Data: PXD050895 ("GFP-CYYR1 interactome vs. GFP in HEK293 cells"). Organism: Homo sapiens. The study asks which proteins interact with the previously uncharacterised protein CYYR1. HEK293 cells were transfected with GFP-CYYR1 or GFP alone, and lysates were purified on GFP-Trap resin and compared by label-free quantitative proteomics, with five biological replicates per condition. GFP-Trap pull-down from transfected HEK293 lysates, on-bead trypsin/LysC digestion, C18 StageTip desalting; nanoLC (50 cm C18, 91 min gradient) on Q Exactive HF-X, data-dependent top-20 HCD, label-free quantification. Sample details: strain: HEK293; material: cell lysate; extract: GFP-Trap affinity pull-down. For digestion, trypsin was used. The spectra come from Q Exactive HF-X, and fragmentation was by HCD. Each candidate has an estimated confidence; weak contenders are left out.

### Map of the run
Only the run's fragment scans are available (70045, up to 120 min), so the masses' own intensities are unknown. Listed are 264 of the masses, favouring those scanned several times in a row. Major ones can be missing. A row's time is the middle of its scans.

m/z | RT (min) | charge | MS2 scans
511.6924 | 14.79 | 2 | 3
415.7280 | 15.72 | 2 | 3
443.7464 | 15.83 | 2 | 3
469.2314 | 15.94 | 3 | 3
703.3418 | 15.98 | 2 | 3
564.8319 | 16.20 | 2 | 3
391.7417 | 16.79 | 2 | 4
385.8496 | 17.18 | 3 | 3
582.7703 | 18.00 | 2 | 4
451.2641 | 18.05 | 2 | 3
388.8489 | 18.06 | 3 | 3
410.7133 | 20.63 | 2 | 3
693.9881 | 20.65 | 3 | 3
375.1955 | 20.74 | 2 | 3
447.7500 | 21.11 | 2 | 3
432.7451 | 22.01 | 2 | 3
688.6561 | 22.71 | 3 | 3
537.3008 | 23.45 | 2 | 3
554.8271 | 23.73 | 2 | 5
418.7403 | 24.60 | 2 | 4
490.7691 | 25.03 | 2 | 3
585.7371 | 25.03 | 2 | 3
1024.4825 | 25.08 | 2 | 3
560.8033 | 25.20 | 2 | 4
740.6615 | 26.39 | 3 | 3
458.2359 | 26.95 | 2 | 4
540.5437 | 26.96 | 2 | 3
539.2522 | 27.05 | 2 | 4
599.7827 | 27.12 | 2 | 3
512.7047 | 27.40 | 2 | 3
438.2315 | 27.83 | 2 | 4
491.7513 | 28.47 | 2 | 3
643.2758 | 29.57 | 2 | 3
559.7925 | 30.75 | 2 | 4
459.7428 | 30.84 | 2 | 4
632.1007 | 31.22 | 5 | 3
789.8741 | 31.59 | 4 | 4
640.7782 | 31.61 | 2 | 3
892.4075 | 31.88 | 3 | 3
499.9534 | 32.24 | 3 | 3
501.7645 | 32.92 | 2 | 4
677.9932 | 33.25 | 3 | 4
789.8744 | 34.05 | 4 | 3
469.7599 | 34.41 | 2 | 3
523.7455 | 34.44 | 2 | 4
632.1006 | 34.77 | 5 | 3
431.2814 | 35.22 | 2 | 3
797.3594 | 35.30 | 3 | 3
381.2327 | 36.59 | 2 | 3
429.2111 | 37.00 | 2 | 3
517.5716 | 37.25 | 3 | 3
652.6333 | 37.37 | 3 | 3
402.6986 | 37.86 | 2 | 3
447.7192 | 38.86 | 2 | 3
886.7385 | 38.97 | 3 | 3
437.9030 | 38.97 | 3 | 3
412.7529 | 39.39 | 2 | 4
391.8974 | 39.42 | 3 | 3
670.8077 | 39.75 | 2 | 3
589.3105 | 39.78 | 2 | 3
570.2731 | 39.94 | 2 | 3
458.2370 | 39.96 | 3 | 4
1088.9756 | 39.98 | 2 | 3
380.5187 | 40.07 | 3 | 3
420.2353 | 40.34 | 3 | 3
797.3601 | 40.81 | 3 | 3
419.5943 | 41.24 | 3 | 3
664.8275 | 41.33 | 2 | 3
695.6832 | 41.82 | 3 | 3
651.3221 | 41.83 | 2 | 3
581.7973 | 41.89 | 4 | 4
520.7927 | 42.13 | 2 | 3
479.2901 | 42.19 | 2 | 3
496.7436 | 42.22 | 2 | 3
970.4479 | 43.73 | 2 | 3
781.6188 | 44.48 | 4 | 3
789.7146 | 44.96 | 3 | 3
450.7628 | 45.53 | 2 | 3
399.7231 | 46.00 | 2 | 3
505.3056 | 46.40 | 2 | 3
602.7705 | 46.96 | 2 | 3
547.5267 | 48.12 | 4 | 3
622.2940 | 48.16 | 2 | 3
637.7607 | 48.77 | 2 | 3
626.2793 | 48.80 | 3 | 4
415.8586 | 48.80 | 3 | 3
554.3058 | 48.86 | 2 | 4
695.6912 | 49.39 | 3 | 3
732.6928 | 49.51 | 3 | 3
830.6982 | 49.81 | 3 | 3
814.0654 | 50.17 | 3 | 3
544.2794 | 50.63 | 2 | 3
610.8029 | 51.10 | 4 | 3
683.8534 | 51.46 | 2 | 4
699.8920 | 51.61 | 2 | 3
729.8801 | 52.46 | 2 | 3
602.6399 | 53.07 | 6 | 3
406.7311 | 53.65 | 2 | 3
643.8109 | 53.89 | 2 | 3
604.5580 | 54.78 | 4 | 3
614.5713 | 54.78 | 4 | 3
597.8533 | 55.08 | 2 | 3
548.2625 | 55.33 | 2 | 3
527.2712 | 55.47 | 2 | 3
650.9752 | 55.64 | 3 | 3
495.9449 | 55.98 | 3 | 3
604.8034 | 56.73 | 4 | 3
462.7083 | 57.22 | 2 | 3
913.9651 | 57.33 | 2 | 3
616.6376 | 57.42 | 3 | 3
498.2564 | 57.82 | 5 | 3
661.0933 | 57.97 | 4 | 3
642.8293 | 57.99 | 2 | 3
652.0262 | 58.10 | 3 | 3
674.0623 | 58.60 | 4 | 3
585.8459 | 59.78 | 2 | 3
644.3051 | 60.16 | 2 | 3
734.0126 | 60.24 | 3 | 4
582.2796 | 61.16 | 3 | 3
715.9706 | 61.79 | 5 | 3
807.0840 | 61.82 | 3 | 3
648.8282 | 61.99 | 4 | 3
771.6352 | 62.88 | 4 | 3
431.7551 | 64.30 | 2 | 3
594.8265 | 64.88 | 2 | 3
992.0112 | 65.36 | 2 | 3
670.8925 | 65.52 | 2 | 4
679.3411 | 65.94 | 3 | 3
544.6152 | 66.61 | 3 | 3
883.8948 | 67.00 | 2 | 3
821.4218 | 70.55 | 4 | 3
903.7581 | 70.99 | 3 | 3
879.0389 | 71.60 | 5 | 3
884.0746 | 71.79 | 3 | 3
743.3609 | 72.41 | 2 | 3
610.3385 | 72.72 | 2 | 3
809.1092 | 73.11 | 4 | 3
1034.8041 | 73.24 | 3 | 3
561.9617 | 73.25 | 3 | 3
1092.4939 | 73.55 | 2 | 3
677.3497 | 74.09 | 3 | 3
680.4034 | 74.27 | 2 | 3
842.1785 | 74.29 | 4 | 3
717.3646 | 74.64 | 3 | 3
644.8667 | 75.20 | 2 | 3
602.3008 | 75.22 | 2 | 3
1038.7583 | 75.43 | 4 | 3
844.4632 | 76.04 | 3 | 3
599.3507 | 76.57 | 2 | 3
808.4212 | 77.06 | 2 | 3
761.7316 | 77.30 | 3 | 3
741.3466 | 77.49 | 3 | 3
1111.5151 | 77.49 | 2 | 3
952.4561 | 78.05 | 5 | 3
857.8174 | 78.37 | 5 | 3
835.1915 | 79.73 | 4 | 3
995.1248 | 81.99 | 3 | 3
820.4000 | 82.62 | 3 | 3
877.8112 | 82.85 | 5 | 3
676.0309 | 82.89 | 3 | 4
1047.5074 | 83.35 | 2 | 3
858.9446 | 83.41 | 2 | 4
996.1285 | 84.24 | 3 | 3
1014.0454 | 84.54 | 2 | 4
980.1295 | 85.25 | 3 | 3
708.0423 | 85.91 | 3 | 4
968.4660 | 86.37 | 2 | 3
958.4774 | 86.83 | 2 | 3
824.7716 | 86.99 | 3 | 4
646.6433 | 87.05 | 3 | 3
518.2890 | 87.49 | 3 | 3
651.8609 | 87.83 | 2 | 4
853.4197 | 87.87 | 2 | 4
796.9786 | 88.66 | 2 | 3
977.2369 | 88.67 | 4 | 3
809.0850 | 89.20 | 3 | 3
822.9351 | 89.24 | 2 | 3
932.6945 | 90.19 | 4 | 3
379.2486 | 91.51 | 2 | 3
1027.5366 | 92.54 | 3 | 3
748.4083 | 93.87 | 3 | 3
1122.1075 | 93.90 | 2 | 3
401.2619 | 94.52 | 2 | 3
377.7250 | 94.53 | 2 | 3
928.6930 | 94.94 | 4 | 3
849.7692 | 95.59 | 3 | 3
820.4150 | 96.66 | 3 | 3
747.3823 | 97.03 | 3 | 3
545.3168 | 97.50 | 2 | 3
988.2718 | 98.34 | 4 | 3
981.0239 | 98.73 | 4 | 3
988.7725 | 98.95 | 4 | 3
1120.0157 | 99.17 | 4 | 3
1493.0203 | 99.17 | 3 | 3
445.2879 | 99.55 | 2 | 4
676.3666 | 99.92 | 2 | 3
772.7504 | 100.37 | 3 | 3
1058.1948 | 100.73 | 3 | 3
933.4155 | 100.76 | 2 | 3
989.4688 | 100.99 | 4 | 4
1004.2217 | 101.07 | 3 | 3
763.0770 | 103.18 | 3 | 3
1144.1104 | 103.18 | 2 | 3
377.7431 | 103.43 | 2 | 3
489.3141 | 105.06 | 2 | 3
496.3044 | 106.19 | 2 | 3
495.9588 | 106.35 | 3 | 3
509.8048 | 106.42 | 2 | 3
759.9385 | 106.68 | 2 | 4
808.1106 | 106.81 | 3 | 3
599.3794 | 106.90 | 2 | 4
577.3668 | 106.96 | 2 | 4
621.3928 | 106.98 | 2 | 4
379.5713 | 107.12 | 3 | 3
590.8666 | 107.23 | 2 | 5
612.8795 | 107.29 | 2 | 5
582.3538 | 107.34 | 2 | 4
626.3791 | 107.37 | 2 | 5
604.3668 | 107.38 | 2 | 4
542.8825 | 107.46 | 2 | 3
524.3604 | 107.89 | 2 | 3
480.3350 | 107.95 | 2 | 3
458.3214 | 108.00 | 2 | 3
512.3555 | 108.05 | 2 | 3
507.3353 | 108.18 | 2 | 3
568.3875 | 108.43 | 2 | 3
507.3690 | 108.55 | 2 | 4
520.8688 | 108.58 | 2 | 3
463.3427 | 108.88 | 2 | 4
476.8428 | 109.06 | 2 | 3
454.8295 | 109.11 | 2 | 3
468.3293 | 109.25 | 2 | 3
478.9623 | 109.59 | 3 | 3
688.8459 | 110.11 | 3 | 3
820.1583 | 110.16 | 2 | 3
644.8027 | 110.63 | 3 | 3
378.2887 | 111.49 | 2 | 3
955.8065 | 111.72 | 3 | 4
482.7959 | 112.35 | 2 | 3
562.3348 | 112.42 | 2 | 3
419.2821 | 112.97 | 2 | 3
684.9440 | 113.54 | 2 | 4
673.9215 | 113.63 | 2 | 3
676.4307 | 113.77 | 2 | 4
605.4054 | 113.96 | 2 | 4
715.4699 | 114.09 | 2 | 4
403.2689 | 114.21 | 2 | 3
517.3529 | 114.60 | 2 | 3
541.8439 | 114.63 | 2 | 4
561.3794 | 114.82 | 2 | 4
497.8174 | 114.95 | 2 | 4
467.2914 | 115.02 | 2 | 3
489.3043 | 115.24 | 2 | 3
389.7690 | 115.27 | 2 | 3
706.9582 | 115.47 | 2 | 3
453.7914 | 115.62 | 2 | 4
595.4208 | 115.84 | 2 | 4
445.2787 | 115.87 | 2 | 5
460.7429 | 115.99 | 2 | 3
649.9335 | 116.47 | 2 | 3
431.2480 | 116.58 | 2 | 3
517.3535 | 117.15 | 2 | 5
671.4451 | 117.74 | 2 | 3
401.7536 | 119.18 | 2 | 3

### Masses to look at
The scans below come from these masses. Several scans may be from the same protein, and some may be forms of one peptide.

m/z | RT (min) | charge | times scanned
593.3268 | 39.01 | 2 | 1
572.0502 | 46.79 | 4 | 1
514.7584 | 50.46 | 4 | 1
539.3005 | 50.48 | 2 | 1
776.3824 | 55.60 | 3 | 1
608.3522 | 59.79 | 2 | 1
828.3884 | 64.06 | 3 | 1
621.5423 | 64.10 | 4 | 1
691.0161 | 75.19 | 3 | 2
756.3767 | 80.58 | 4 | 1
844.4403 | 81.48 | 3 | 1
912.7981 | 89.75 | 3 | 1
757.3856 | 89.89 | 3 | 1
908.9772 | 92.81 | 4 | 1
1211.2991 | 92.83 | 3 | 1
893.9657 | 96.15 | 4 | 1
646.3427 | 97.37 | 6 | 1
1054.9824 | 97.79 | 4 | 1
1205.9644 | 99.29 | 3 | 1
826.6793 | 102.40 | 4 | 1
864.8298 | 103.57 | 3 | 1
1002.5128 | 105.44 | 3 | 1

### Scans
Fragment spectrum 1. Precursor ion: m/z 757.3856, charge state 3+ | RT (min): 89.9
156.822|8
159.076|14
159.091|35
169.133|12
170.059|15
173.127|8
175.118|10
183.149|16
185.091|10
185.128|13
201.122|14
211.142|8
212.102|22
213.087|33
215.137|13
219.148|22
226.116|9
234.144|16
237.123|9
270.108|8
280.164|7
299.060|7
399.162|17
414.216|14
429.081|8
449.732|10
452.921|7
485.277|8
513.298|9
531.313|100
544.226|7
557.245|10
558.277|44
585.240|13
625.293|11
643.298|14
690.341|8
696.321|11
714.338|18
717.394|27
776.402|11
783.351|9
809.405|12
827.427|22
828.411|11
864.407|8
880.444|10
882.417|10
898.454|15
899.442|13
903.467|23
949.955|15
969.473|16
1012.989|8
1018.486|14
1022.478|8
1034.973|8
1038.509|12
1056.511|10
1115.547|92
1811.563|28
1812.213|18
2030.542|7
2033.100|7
What it could be:
#1 ASEGAQVALAASVPDWWPTVSK, very strong, 99%
From: Iron-sulfur cluster assembly factor IBA57, mitochondrial (IBA57, Q5T440)
Fragment matches: 159.076 (b(2)); 159.091 (immonium W); 173.127 (int TV-CO); 185.091 (int PD-CO); 185.128 (int AL); 201.122 (int TV); 213.087 (int PD); 234.144 (y(2)); 270.108 (b(3)-H2O); 399.162 (int PDW); 513.298 (y(5)-H2O); 531.313 (y(5)); 544.226 (b(6)); 558.277 (y(9)++); 585.240 (int PDWW); 625.293 (b(7)-H2O); 643.298 (b(7)); 696.321 (b(8)-H2O); 714.338 (b(8)); 717.394 (y(6)); 809.405 (b(9)-H2O); 827.427 (b(9)); 880.444 (b(10)-H2O); 898.454 (b(10)); 903.467 (y(7)); 1018.486 (y(8)); 1038.509 (b(12)-H2O); 1056.511 (b(12)); 1115.547 (y(9))

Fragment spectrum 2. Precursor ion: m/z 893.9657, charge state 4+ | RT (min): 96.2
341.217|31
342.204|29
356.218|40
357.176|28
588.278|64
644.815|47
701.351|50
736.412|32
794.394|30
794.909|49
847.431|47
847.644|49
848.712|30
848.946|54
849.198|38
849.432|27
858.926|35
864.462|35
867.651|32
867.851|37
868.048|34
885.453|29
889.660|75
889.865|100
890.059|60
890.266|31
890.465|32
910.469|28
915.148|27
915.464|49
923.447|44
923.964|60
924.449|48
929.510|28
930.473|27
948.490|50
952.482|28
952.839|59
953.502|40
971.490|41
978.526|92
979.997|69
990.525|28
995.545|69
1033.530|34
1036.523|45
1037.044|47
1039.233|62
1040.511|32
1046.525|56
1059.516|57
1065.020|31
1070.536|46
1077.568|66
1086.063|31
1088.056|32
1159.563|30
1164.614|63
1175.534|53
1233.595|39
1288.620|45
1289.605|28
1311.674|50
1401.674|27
What it could be:
#1 LADGEKTTTEELLVLLEEGTWNSIQQQEIKR via the M+1 peak, moderate, 80%
Fragment matches: 356.218 (int ELL); 357.176 (b(4)); 588.278 (b(11)++); 644.815 (b(12)++); 701.351 (b(13)++); 858.926 (y(14)++); 923.447 (y(15)++); 929.510 (y(7)); 971.490 (y(16)-NH3++); 979.997 (y(16)++); 1036.523 (y(17)++); 1077.568 (y(18)-NH3++); 1086.063 (y(18)++); 1175.534 (b(11)); 1288.620 (b(12)); 1401.674 (b(13))

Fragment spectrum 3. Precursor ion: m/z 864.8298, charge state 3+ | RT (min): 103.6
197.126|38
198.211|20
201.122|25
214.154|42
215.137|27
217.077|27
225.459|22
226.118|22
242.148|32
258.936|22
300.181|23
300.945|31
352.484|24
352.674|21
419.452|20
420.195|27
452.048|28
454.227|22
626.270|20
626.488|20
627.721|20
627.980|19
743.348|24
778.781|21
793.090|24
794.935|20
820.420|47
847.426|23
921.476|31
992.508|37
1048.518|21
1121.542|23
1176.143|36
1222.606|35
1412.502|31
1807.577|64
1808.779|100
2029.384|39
What it could be:
#1 QLPPTVVKPLILATEATSSLLGGMR, strong, 90%
From: Autophagy-related protein 2 homolog A (ATG2A, Q2TAZ0)
Fragment matches: 214.154 (a(2)); 242.148 (b(2)); 420.195 (y(4)); 820.420 (y(8)); 921.476 (y(9)); 992.508 (y(10)); 1121.542 (y(11)); 1176.143 (y(23)++); 1222.606 (y(12))

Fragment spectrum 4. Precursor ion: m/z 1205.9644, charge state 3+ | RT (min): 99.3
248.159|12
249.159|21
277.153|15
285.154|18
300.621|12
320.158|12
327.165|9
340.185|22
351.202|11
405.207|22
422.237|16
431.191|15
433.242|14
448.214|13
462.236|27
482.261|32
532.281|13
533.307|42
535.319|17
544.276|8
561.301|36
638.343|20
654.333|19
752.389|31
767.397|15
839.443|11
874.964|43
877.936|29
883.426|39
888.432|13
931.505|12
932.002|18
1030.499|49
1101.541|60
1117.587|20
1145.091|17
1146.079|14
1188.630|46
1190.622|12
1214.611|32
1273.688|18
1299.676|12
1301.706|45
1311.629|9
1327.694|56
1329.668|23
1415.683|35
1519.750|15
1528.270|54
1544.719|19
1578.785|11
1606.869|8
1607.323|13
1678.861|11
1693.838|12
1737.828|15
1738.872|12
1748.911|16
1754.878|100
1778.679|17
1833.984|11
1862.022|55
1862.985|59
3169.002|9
What it could be:
#1 YLQGVPEGVRDLPPGVALPLESNLAFMNGVSFTK, very strong, 99%
From: Iron-sulfur cluster assembly factor IBA57, mitochondrial (IBA57, Q5T440)
Fragment matches: 248.159 (y(2)); 249.159 (a(2)); 277.153 (b(2)); 285.154 (int QGV); 340.185 (int PLE); 351.202 (int PPGV); 405.207 (b(3)); 422.237 (int PPGVA); 462.236 (b(4)); 482.261 (y(4)); 533.307 (a(5)); 535.319 (int PPGVAL); 544.276 (b(5)-NH3); 561.301 (b(5)); 638.343 (y(6)); 752.389 (y(7)); 839.443 (b(16)++); 874.964 (b(17)++); 877.936 (y(16)++); 883.426 (y(8)); 931.505 (b(18)++); 932.002 (b(18)++ M+1); 1030.499 (y(9)); 1101.541 (y(10)); 1145.091 (y(22)++); 1214.611 (b(11)); 1311.629 (y(12)-NH3); 1327.694 (b(12)); 1415.683 (y(13)); 1519.750 (y(29)-NH3++); 1528.270 (y(29)++); 1544.719 (y(14)); 1737.828 (y(16)-NH3); 1748.911 (b(17)); 1754.878 (y(16)); 1862.022 (b(18))

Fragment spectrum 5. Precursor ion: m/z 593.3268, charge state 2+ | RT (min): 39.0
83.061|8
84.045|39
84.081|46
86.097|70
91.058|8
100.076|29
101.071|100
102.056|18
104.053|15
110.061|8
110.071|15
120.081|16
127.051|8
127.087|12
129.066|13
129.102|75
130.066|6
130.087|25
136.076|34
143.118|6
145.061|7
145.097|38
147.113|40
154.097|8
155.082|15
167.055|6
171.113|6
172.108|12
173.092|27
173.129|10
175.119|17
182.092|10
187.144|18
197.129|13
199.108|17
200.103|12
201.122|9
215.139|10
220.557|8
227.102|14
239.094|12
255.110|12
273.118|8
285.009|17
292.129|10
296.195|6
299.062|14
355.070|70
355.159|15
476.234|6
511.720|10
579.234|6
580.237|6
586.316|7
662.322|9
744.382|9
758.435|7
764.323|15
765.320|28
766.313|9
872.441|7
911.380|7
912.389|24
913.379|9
What it could be:
#1 ITVQASPNLDK, very strong, 99%
From: Mitogen-activated protein kinase kinase kinase 21 (MAP3K21, Q5TCX8)
Fragment matches: 84.045 (immonium Q-NH3); 84.081 (immonium K-NH3); 86.097 (immonium L/I); 101.071 (immonium Q); 129.102 (y(1)-H2O); 130.087 (y(1)-NH3); 147.113 (y(1)); 187.144 (a(2)); 197.129 (b(2)-H2O); 215.139 (b(2)); 296.195 (b(3)-H2O); 586.316 (y(5)); 744.382 (y(7)); 872.441 (y(8))

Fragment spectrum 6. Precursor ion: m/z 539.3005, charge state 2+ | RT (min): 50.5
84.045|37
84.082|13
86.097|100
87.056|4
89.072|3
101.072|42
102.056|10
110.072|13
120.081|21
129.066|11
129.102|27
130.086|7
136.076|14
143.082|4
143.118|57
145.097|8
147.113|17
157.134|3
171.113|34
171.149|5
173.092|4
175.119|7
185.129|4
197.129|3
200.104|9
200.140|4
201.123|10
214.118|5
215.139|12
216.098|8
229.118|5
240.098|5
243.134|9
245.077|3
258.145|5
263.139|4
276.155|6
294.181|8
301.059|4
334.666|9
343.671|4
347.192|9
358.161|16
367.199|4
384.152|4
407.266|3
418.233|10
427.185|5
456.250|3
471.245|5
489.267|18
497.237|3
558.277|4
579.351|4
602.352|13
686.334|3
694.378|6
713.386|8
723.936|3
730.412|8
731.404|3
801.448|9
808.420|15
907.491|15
What it could be:
#1 AVVNDATIFK, very strong, 99%
From: Cullin-5 (CUL5, Q93034)
Fragment matches: 84.082 (immonium K-NH3); 86.097 (immonium L/I); 87.056 (immonium N); 120.081 (immonium F); 129.102 (y(1)-H2O); 130.086 (y(1)-NH3); 143.118 (a(2)); 147.113 (y(1)); 171.113 (b(2)); 294.181 (y(2)); 367.199 (b(4)-NH3); 407.266 (y(3)); 579.351 (y(5)); 694.378 (y(6)); 808.420 (y(7)); 907.491 (y(8))
Further peaks fit a co-eluting peptide: IEDLSQQAQLAAAEK (3+, m/z 538.95): 243.134 (b(2)); 276.155 (y(2)); 347.192 (y(3)); 358.161 (b(3)); 418.233 (y(4)); 471.245 (b(4)); 489.267 (y(5)); 558.277 (b(5)); 602.352 (y(6)); 686.334 (b(6)); 730.412 (y(7)); 801.448 (y(8))

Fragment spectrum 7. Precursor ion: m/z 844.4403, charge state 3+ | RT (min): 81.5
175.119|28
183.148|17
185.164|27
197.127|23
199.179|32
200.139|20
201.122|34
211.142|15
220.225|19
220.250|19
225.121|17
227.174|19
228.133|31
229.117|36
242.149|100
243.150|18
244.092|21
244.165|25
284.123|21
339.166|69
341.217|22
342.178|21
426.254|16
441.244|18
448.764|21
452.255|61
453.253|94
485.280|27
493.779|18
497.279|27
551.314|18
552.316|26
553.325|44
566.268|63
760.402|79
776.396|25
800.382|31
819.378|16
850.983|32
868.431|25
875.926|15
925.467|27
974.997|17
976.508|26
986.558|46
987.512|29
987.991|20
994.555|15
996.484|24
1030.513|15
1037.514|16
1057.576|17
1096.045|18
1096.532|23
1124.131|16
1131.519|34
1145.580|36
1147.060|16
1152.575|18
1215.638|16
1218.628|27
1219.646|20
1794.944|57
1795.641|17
What it could be:
#1 LQVNQVVIHEDFIQSCFDRLK, strong, 90%
From: Ubiquitin carboxyl-terminal hydrolase 9X (USP9X, Q93008)
Fragment matches: 200.139 (y(3)-NH3++); 225.121 (b(2)-NH3); 242.149 (b(2)); 341.217 (b(3)); 819.378 (y(13)++); 868.431 (y(7)); 875.926 (y(14)++); 925.467 (y(15)++); 974.997 (y(16)++); 996.484 (y(8)); 1030.513 (y(17)-NH3++); 1096.045 (y(18)++); 1145.580 (y(19)++)

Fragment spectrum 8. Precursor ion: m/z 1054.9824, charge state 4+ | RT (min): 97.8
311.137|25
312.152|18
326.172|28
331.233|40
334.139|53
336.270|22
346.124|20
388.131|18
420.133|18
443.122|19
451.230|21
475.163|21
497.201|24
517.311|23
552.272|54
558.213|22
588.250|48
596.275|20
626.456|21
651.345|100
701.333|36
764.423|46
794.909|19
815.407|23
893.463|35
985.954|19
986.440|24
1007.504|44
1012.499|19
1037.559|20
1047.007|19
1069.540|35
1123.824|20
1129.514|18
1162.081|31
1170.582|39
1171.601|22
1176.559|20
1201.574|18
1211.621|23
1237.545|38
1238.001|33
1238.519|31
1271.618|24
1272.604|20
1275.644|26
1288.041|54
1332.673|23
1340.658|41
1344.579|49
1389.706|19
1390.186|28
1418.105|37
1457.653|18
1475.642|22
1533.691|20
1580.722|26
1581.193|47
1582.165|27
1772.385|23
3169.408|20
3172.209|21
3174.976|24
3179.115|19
What it could be:
#1 LSEEEILENPDLFLTSEATDYGRQLHDDYFYHDEL, strong, 90%
From: Reticulocalbin-2 (RCN2, Q14257)
Fragment matches: 312.152 (b(3)-H2O); 588.250 (b(5)); 701.333 (b(6)); 985.954 (y(15)++); 986.440 (y(7)); 1129.514 (y(18)++); 1237.545 (y(20)++); 1288.041 (y(21)++); 1344.579 (y(22)++); 1418.105 (y(23)++); 1580.722 (y(26)++)

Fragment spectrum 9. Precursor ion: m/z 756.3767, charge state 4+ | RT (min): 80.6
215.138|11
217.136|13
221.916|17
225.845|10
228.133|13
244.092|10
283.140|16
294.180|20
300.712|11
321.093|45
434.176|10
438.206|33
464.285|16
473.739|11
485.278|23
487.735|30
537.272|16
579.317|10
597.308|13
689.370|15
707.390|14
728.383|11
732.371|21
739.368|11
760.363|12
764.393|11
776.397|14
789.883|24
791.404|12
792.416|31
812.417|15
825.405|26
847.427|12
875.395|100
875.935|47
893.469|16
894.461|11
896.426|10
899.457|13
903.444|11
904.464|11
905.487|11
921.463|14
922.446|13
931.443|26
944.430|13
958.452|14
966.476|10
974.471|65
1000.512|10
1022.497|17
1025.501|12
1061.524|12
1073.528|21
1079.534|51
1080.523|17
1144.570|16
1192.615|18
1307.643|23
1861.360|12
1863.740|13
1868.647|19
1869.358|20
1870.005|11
What it could be:
#1 NRAPTGYDVVAQTADGVDADLWKDGLFK, very strong, 99%
From: Multivesicular body subunit 12B (MVB12B, Q9H7P6)
Fragment matches: 244.092 (int ADG); 294.180 (y(2)); 438.206 (b(8)++); 464.285 (y(4)); 487.735 (b(9)++); 537.272 (b(10)++); 579.317 (y(5)); 597.308 (b(6)); 732.371 (y(13)++); 760.363 (b(7)); 789.883 (y(14)++); 825.405 (y(15)++); 875.395 (b(8)); 875.935 (y(16)++); 931.443 (y(17)-NH3++); 966.476 (y(18)-H2O++); 974.471 (b(9)); 1073.528 (b(10)); 1144.570 (b(11)); 1192.615 (y(10)); 1307.643 (y(11))

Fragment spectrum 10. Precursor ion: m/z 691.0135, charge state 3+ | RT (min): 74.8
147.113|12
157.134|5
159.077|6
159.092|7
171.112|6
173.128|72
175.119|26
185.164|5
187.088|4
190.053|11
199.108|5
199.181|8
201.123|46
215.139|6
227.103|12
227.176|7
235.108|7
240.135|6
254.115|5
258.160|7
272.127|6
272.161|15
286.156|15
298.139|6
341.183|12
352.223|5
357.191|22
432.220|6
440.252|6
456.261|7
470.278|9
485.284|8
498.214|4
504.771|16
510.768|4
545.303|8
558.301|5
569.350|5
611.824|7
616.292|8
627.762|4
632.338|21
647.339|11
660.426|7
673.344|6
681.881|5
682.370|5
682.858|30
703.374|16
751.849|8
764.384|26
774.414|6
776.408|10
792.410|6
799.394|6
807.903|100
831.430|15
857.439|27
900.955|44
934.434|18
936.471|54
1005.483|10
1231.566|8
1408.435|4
What it could be:
#1 VWAVLPSSPEACGAASLQER, very strong, 99%
From: Iron-sulfur cluster assembly factor IBA57, mitochondrial (IBA57, Q5T440)
Fragment matches: 159.092 (immonium W); 175.119 (y(1)); 254.115 (int PSS-H2O); 258.160 (a(2)); 272.127 (int PSS); 272.161 (int ASL); 286.156 (b(2)); 298.139 (int PEA); 357.191 (b(3)); 432.220 (y(3)); 456.261 (b(4)); 470.278 (int WAVL); 545.303 (y(4)); 569.350 (b(5)); 616.292 (y(12)++); 632.338 (y(5)); 703.374 (y(6)); 751.849 (y(15)++); 774.414 (y(7)); 799.394 (y(16)-H2O++); 831.430 (y(8)); 934.434 (y(9)); 1005.483 (y(10)); 1231.566 (y(12))

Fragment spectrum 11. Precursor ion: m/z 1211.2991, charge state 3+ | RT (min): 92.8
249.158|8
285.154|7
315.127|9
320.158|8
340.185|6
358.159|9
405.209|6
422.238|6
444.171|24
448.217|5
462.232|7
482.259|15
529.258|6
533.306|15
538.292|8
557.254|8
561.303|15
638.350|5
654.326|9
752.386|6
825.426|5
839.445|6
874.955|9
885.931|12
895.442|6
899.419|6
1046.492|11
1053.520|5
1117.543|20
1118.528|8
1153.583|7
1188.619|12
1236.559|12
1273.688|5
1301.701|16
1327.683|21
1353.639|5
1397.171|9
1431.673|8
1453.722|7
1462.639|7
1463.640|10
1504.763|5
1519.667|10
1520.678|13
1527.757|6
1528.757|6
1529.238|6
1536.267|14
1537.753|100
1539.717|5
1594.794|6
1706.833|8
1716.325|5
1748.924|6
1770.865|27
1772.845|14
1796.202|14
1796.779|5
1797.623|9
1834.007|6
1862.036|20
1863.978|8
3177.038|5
Against scan 4, the neutral mass is about 16.00 Da heavier. Shared peaks include that scan's b(12), b(16)++, b(17), b(17)++, b(18), y(4), y(6) and y(7). Shifted by that mass: that scan's y(8) to 899.419, y(9) to 1046.492, y(10) to 1117.543, y(13) to 1431.673, y(16) to 1770.865.
What it could be:
#1 YLQGVPEGVRDLPPGVALPLESNLAFM(ox)NGVSFTK, strong, 90%
From: Iron-sulfur cluster assembly factor IBA57, mitochondrial (IBA57, Q5T440)
Fragment matches: 249.158 (a(2)); 285.154 (int QGV); 340.185 (int PLE); 405.209 (b(3)); 422.238 (int PPGVA); 462.232 (b(4)); 482.259 (y(4)); 533.306 (a(5)); 561.303 (b(5)); 638.350 (y(6)); 752.386 (y(7)); 839.445 (b(16)++); 874.955 (b(17)++); 885.931 (y(16)++); 899.419 (y(8)); 1046.492 (y(9)); 1117.543 (y(10)); 1327.683 (b(12)); 1431.673 (y(13)); 1504.763 (b(14)-NH3); 1527.757 (y(29)-NH3++); 1536.267 (y(29)++); 1748.924 (b(17)); 1770.865 (y(16)); 1834.007 (a(18)); 1862.036 (b(18))

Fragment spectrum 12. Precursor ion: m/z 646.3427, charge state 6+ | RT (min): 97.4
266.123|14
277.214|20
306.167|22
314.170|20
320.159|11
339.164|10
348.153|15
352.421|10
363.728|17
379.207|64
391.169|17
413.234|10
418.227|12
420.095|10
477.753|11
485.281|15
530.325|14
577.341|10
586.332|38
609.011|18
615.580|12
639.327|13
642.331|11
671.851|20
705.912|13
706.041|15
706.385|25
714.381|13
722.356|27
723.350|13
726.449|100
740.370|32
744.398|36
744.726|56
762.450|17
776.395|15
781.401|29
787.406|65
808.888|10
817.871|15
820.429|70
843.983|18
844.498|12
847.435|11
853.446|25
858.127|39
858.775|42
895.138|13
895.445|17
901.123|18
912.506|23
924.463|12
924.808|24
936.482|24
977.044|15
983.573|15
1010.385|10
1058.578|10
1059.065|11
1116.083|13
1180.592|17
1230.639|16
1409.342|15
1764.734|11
What it could be:
#1 IHQPYTLTFAELVEDYEHYIKEGLEKPVEIIR, very strong, 99%
From: Probable ATP-dependent RNA helicase DDX20 (DDX20, Q9UHI6)
Fragment matches: 266.123 (int HQ); 314.170 (int AEL); 320.159 (b(5)++); 348.153 (int FAE); 363.728 (y(6)++); 379.207 (b(3)); 413.234 (int AELV); 418.227 (b(7)-H2O++); 477.753 (b(8)++); 530.325 (y(4)); 577.341 (y(10)++); 639.327 (b(5)); 642.331 (b(11)-H2O++); 705.912 (y(12)++); 706.041 (y(17)+++); 722.356 (b(6)-H2O); 723.350 (b(6)-NH3); 726.449 (y(6)); 740.370 (b(6)); 744.398 (y(18)+++); 744.726 (y(18)+++ M+1); 762.450 (y(13)++); 787.406 (y(19)+++); 820.429 (y(20)+++); 843.983 (y(14)++); 853.446 (b(7)); 858.127 (y(21)+++); 901.123 (y(22)+++); 912.506 (y(15)++); 924.808 (y(23)+++); 936.482 (b(8)-H2O); 977.044 (y(16)++); 983.573 (y(8)); 1058.578 (y(17)++); 1116.083 (y(18)++); 1180.592 (y(19)++)

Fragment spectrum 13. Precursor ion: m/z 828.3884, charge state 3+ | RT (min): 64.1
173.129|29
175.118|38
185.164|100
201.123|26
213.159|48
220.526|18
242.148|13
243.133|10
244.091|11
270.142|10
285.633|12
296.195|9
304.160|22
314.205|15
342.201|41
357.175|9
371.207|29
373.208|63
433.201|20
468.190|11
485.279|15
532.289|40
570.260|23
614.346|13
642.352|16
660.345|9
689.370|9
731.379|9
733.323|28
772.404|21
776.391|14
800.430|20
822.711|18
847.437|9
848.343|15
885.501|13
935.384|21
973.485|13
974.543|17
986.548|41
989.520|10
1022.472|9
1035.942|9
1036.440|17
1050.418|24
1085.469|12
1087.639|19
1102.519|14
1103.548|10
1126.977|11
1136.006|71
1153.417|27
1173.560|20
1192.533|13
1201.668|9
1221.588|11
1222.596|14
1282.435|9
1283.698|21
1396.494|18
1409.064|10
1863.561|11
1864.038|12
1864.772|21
What it could be:
#1 VLTVLREYINECDSDYHEER, very strong, 99%
From: Ubiquitin carboxyl-terminal hydrolase 9X (USP9X, Q93008)
Fragment matches: 173.129 (int TV-CO); 175.118 (y(1)); 185.164 (a(2)); 201.123 (int TV); 213.159 (b(2)); 244.091 (int NE); 285.633 (y(4)++); 296.195 (b(3)-H2O); 304.160 (y(2)); 314.205 (b(3)); 357.175 (int INE); 433.201 (y(3)); 468.190 (y(7)++); 570.260 (y(4)); 733.323 (y(5)); 822.711 (p-NH3+++); 848.343 (y(6)); 935.384 (y(7)); 974.543 (b(8)); 1035.942 (y(16)++); 1036.440 (y(16)++ M+1); 1050.418 (y(8)); 1085.469 (y(17)++); 1087.639 (b(9)); 1126.977 (y(18)-H2O++); 1136.006 (y(18)++); 1153.417 (y(9)); 1192.533 (y(19)++); 1201.668 (b(10)); 1282.435 (y(10)); 1396.494 (y(11))

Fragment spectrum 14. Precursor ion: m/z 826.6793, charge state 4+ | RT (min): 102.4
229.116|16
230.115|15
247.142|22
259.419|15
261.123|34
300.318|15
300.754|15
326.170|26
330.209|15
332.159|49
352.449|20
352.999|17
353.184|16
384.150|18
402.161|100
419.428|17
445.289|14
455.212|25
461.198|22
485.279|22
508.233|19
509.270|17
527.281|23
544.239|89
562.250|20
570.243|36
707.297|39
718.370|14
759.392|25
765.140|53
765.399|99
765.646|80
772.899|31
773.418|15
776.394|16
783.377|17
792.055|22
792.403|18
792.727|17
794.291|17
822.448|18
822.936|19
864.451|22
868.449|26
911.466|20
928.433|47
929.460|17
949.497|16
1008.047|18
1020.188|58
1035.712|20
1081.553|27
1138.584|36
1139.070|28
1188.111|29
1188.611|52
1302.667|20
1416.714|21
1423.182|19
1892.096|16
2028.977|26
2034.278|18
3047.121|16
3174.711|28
What it could be:
#1 FVPDLEDIVNFEELVKEEGLAEETLKAAR, strong, 90%
From: WASH complex subunit 4 (WASHC4, Q2M389)
Fragment matches: 247.142 (b(2)); 330.209 (y(6)++); 445.289 (y(4)); 759.392 (y(20)+++); 765.140 (y(27)++++); 772.899 (y(14)++); 792.403 (y(21)+++); 822.448 (y(15)++); 868.449 (y(23)+++); 911.466 (y(24)+++); 929.460 (b(8)); 1008.047 (y(18)++); 1020.188 (b(27)+++); 1081.553 (y(19)++); 1138.584 (y(20)++); 1188.111 (y(21)++); 1188.611 (y(21)++ M+1); 1416.714 (y(13))

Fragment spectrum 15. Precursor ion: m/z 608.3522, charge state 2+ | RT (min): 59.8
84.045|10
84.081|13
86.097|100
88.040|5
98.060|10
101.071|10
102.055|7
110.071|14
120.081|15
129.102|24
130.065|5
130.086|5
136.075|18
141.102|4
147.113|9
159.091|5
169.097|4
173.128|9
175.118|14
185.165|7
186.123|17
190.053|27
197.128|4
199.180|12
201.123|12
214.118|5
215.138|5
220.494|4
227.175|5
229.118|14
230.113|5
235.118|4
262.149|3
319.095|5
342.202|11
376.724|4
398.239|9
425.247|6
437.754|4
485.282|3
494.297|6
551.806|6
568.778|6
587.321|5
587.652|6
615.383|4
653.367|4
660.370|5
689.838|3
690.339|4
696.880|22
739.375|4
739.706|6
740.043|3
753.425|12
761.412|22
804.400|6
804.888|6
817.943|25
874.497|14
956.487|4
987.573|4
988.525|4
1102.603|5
What it could be:
#1 IDILTELRDK, very strong, 99%
From: Kinesin-like protein KIF2A (KIF2A, O00139)
Fragment matches: 84.045 (immonium E-H2O); 84.081 (immonium K-NH3); 86.097 (immonium L/I); 88.040 (immonium D); 102.055 (immonium E); 129.102 (y(1)-H2O); 130.086 (y(1)-NH3); 147.113 (y(1)); 201.123 (a(2)); 229.118 (b(2)); 342.202 (b(3)); 437.754 (y(7)++); 485.282 (y(8)-H2O++); 494.297 (y(8)++); 551.806 (y(9)++); 660.370 (y(5)); 761.412 (y(6)); 874.497 (y(7)); 987.573 (y(8)); 1102.603 (y(9))

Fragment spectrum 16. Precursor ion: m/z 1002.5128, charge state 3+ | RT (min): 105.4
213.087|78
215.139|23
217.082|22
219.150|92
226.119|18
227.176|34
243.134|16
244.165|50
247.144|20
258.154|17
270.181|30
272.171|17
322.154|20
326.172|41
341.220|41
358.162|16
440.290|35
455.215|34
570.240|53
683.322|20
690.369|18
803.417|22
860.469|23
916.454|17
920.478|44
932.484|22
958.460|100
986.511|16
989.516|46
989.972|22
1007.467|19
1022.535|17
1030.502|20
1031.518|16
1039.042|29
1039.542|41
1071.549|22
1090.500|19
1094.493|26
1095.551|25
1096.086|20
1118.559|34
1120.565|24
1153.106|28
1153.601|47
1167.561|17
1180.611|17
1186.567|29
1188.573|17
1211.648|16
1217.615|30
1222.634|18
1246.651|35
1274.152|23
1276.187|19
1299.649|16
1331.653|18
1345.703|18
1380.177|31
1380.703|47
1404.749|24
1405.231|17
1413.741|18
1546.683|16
Compared with scan 14, this peptide measures about 298.17 Da lighter. The peaks in common include scan 14's b(2). Shifted by that mass, divided by the ion's charge: that scan's y(13) to 1118.559 (y(10) here), y(19)++ to 932.484 (y(16)++ here), y(21)++ to 1039.042 (y(18)++ here).
What it could be:
#1 FVPDLEDIVNFEELVKEEGLAEETLK, very strong, 99%
From: WASH complex subunit 4 (WASHC4, Q2M389)
Fragment matches: 219.150 (a(2)); 247.144 (b(2)); 326.172 (int PDL); 358.162 (int DLE); 455.215 (int PDLE); 570.240 (int PDLED); 683.322 (int PDLEDI); 690.369 (y(6)); 860.469 (y(8)); 932.484 (y(16)++); 989.516 (y(9)); 1039.042 (y(18)++); 1039.542 (y(18)++ M+1); 1118.559 (y(10)); 1153.106 (y(20)++); 1153.601 (y(20)++ M+1); 1217.615 (y(21)++); 1246.651 (y(11)); 1274.152 (y(22)++); 1331.653 (y(23)++); 1345.703 (y(12)); 1380.177 (y(24)++)

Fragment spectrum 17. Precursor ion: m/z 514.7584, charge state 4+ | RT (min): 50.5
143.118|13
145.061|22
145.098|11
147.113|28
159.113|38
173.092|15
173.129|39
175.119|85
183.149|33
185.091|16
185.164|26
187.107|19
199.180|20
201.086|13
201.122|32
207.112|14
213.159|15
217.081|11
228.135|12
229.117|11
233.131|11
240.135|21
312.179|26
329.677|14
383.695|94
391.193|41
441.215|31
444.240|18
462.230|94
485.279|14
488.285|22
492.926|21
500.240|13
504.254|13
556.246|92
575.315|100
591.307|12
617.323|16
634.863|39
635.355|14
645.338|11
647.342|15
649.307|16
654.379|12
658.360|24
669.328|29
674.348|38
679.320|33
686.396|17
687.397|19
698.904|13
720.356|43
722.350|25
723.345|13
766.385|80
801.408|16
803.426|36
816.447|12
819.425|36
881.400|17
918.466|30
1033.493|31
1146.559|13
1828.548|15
What it could be:
#1 GSLDYRPLTTADPIDEHR, strong, 90%
From: Kinesin-like protein KIF2A (KIF2A, O00139)
Fragment matches: 145.061 (b(2)); 175.119 (y(1)); 240.135 (b(3)-H2O); 312.179 (y(2)); 383.695 (y(6)++); 441.215 (y(3)); 556.246 (y(4)); 669.328 (y(5)); 766.385 (y(6)); 881.400 (y(7))
Further peaks fit a co-eluting peptide: TDKVFEVM(ox)LATDR (3+, m/z 514.26): 217.081 (b(2)); 391.193 (y(3)); 462.230 (y(4)); 575.315 (y(5)); 720.356 (b(6)); 722.350 (y(6)); 819.425 (b(7))

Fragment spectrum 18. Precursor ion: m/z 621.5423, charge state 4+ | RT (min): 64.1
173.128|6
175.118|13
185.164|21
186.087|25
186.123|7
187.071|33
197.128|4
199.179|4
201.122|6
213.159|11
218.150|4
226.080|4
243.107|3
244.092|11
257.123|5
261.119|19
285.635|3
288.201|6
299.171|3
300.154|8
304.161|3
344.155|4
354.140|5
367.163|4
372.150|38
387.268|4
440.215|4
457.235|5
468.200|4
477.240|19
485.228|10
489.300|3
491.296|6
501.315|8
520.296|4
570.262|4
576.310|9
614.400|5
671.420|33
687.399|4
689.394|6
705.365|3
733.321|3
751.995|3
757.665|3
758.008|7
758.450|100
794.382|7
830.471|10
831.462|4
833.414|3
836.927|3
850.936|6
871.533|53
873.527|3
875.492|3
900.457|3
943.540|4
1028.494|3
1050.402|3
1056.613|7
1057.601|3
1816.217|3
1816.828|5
Same neutral mass as scan 13, in a different charge state and at about the same time. The peaks in common include that scan's b(2), y(1), y(2), y(4), y(4)++, y(5), y(7)++ and y(8).
What it could be:
#1 VLTVLREYINECDSDYHEER, strong, 90%
From: Ubiquitin carboxyl-terminal hydrolase 9X (USP9X, Q93008)
Fragment matches: 175.118 (y(1)); 185.164 (a(2)); 213.159 (b(2)); 285.635 (y(4)++); 304.161 (y(2)); 367.163 (y(5)++); 468.200 (y(7)++); 570.262 (y(4)); 733.321 (y(5)); 757.665 (y(18)+++); 1050.402 (y(8))

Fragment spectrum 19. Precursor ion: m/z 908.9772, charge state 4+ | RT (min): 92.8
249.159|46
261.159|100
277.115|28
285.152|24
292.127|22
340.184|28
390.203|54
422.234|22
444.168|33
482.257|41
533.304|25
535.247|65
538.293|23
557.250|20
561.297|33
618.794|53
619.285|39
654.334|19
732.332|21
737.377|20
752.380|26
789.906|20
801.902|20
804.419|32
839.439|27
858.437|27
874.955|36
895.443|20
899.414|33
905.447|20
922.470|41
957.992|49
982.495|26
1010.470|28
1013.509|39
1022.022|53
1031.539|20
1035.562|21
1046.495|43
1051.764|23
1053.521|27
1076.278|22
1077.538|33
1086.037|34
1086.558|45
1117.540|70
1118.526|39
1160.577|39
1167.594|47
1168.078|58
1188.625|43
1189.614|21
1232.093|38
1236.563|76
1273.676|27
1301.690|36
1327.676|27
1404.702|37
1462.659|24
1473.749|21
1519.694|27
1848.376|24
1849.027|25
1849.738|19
What it could be:
#1 YLQGVPEGVRDLPPGVALPLESNLAFM(ox)NGVSFTK via the M+1 peak, strong, 90%
From: Iron-sulfur cluster assembly factor IBA57, mitochondrial (IBA57, Q5T440)
Fragment matches: 249.159 (a(2)); 482.257 (y(4)); 533.304 (a(5)); 561.297 (b(5)); 752.380 (y(7)); 789.906 (b(15)++); 839.439 (b(16)++); 874.955 (b(17)++); 899.414 (y(8)); 1046.495 (y(9)); 1053.521 (y(10)-CH4SO); 1117.540 (y(10)); 1327.676 (b(12))

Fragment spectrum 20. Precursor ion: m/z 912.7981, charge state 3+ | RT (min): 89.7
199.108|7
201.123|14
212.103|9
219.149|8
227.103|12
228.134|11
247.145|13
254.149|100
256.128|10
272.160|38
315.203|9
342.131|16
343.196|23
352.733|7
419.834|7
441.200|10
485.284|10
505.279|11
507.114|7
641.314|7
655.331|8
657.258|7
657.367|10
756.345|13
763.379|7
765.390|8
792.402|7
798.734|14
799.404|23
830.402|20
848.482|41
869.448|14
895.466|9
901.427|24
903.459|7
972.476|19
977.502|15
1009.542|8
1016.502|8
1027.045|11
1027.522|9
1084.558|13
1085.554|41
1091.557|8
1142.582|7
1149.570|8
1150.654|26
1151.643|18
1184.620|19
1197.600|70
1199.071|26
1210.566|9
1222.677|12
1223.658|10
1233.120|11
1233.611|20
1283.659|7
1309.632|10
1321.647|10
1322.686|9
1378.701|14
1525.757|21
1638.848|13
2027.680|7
What it could be:
#1 ATVAPEDVSEVIFGHVLAAGCGQNPVR, very strong, 99%
From: Acetyl-CoA acetyltransferase, cytosolic (ACAT2, Q9BWD1)
Fragment matches: 199.108 (int PE-CO); 201.123 (int TV); 212.103 (int NP); 227.103 (int PE); 254.149 (b(3)-H2O); 272.160 (b(3)); 315.203 (a(4)); 342.131 (int PED); 343.196 (b(4)); 441.200 (int PEDV); 485.284 (y(4)); 756.345 (y(7)-NH3); 763.379 (y(15)++); 765.390 (b(8)-H2O); 830.402 (y(8)); 869.448 (y(17)++); 901.427 (y(9)); 972.476 (y(10)); 977.502 (y(19)++); 1027.045 (y(20)++); 1084.558 (y(21)++); 1085.554 (y(11)); 1184.620 (y(12)); 1197.600 (y(23)++); 1233.120 (y(24)++); 1233.611 (y(24)++ M+1); 1378.701 (y(14)); 1525.757 (y(15)); 1638.848 (y(16))

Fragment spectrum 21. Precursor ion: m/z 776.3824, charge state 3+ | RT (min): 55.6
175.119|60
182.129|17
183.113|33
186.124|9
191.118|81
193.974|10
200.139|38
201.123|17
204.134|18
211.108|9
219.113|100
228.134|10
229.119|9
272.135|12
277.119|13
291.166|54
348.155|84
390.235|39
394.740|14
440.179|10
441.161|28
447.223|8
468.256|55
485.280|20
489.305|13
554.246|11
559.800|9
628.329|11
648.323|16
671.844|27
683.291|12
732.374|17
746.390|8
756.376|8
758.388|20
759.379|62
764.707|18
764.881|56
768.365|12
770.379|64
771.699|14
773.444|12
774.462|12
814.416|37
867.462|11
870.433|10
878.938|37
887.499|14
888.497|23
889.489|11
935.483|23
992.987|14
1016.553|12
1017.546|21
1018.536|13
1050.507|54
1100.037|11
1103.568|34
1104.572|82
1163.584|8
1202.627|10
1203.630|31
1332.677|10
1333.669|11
What it could be:
#1 QVDDLEVWSHTNDTIGSVRR, very strong, 99%
From: Ubiquitin carboxyl-terminal hydrolase 9X (USP9X, Q93008)
Fragment matches: 175.119 (y(1)); 200.139 (a(2)); 211.108 (b(2)-NH3); 228.134 (b(2)); 394.740 (y(7)++); 440.179 (b(4)-H2O); 441.161 (b(4)-NH3); 554.246 (b(5)-NH3); 559.800 (y(10)++); 628.329 (y(11)++); 671.844 (y(12)++); 683.291 (b(6)-NH3); 756.376 (y(13)-NH3++); 764.881 (y(13)++); 770.379 (p-H2O+++); 814.416 (y(14)++); 870.433 (y(15)-NH3++); 878.938 (y(15)++); 935.483 (y(16)++); 992.987 (y(17)++); 1017.546 (y(9)); 1050.507 (y(18)++); 1100.037 (y(19)++)

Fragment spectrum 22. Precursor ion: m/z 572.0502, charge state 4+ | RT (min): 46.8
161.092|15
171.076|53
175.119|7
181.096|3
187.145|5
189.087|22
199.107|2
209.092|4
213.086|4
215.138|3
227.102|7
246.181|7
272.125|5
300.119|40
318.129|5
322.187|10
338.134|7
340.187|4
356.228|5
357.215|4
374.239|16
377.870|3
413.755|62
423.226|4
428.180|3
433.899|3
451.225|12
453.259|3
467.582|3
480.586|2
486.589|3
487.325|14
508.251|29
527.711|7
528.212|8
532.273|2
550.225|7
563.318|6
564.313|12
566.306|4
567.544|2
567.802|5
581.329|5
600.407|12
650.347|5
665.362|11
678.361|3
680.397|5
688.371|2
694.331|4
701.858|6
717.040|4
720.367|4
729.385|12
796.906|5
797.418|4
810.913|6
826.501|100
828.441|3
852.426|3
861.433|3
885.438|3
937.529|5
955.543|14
What it could be:
#1 HDGRLVARPEPATGYTLEFR, very strong, 99%
From: Fascin (FSCN1, Q16658)
Fragment matches: 175.119 (y(1)); 322.187 (y(2)); 377.870 (b(10)+++); 433.899 (b(12)+++); 451.225 (y(3)); 453.259 (b(8)++); 467.582 (b(13)+++); 486.589 (b(14)+++); 564.313 (y(4)); 566.306 (b(10)++); 567.544 (p-H2O++++); 567.802 (p-NH3++++); 650.347 (b(12)++); 665.362 (y(5)); 678.361 (b(6)); 720.367 (b(14)-H2O++); 729.385 (b(14)++); 810.913 (b(15)++); 852.426 (b(16)-H2O++); 861.433 (b(16)++); 885.438 (y(7))

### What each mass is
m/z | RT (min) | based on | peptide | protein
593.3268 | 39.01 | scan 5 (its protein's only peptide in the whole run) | ITVQASPNLDK | MAP3K21 (rests on one peptide)
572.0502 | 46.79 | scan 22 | HDGRLVARPEPATGYTLEFR | FSCN1
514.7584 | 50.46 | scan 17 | GSLDYRPLTTADPIDEHR | KIF2A
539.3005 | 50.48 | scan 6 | AVVNDATIFK | CUL5
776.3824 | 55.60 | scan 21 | QVDDLEVWSHTNDTIGSVRR | USP9X
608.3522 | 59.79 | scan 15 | IDILTELRDK | KIF2A
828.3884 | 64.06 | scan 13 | VLTVLREYINECDSDYHEER | USP9X
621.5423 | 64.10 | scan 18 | VLTVLREYINECDSDYHEER | USP9X
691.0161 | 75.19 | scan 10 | VWAVLPSSPEACGAASLQER | IBA57
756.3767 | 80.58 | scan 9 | NRAPTGYDVVAQTADGVDADLWKDGLFK | MVB12B
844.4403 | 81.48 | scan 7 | LQVNQVVIHEDFIQSCFDRLK | USP9X
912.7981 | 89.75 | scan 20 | ATVAPEDVSEVIFGHVLAAGCGQNPVR | ACAT2
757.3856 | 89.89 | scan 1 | ASEGAQVALAASVPDWWPTVSK | IBA57
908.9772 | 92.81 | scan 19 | YLQGVPEGVRDLPPGVALPLESNLAFM(ox)NGVSFTK via the M+1 peak | IBA57
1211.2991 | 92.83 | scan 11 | YLQGVPEGVRDLPPGVALPLESNLAFM(ox)NGVSFTK | IBA57
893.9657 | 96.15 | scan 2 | LADGEKTTTEELLVLLEEGTWNSIQQQEIKR via the M+1 peak (uncertain) | -
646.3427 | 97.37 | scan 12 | IHQPYTLTFAELVEDYEHYIKEGLEKPVEIIR | DDX20
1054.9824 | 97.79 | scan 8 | LSEEEILENPDLFLTSEATDYGRQLHDDYFYHDEL | RCN2
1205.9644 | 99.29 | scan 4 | YLQGVPEGVRDLPPGVALPLESNLAFMNGVSFTK | IBA57
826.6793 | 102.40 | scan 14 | FVPDLEDIVNFEELVKEEGLAEETLKAAR | WASHC4
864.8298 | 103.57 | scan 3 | QLPPTVVKPLILATEATSSLLGGMR | ATG2A
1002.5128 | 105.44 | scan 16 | FVPDLEDIVNFEELVKEEGLAEETLK | WASHC4

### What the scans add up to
- Scans 1, 4, 10, 11 and 19: 3 peptides of Iron-sulfur cluster assembly factor IBA57, mitochondrial (IBA57, Q5T440). These scans cover residues 159-178, 224-257 and 335-356 of its 356 residues.
- Scans 7, 13, 18 and 21: 3 peptides of Ubiquitin carboxyl-terminal hydrolase 9X (USP9X, Q93008). These scans cover residues 804-824, 853-872 and 898-917 of its 2554 residues.
- Scans 14 and 16: 2 peptides of WASH complex subunit 4 (WASHC4, Q2M389). These scans cover residues 943-971 of its 1173 residues.
- Scans 15 and 17: 2 peptides of Kinesin-like protein KIF2A (KIF2A, O00139). These scans cover residues 206-223 and 671-680 of its 706 residues.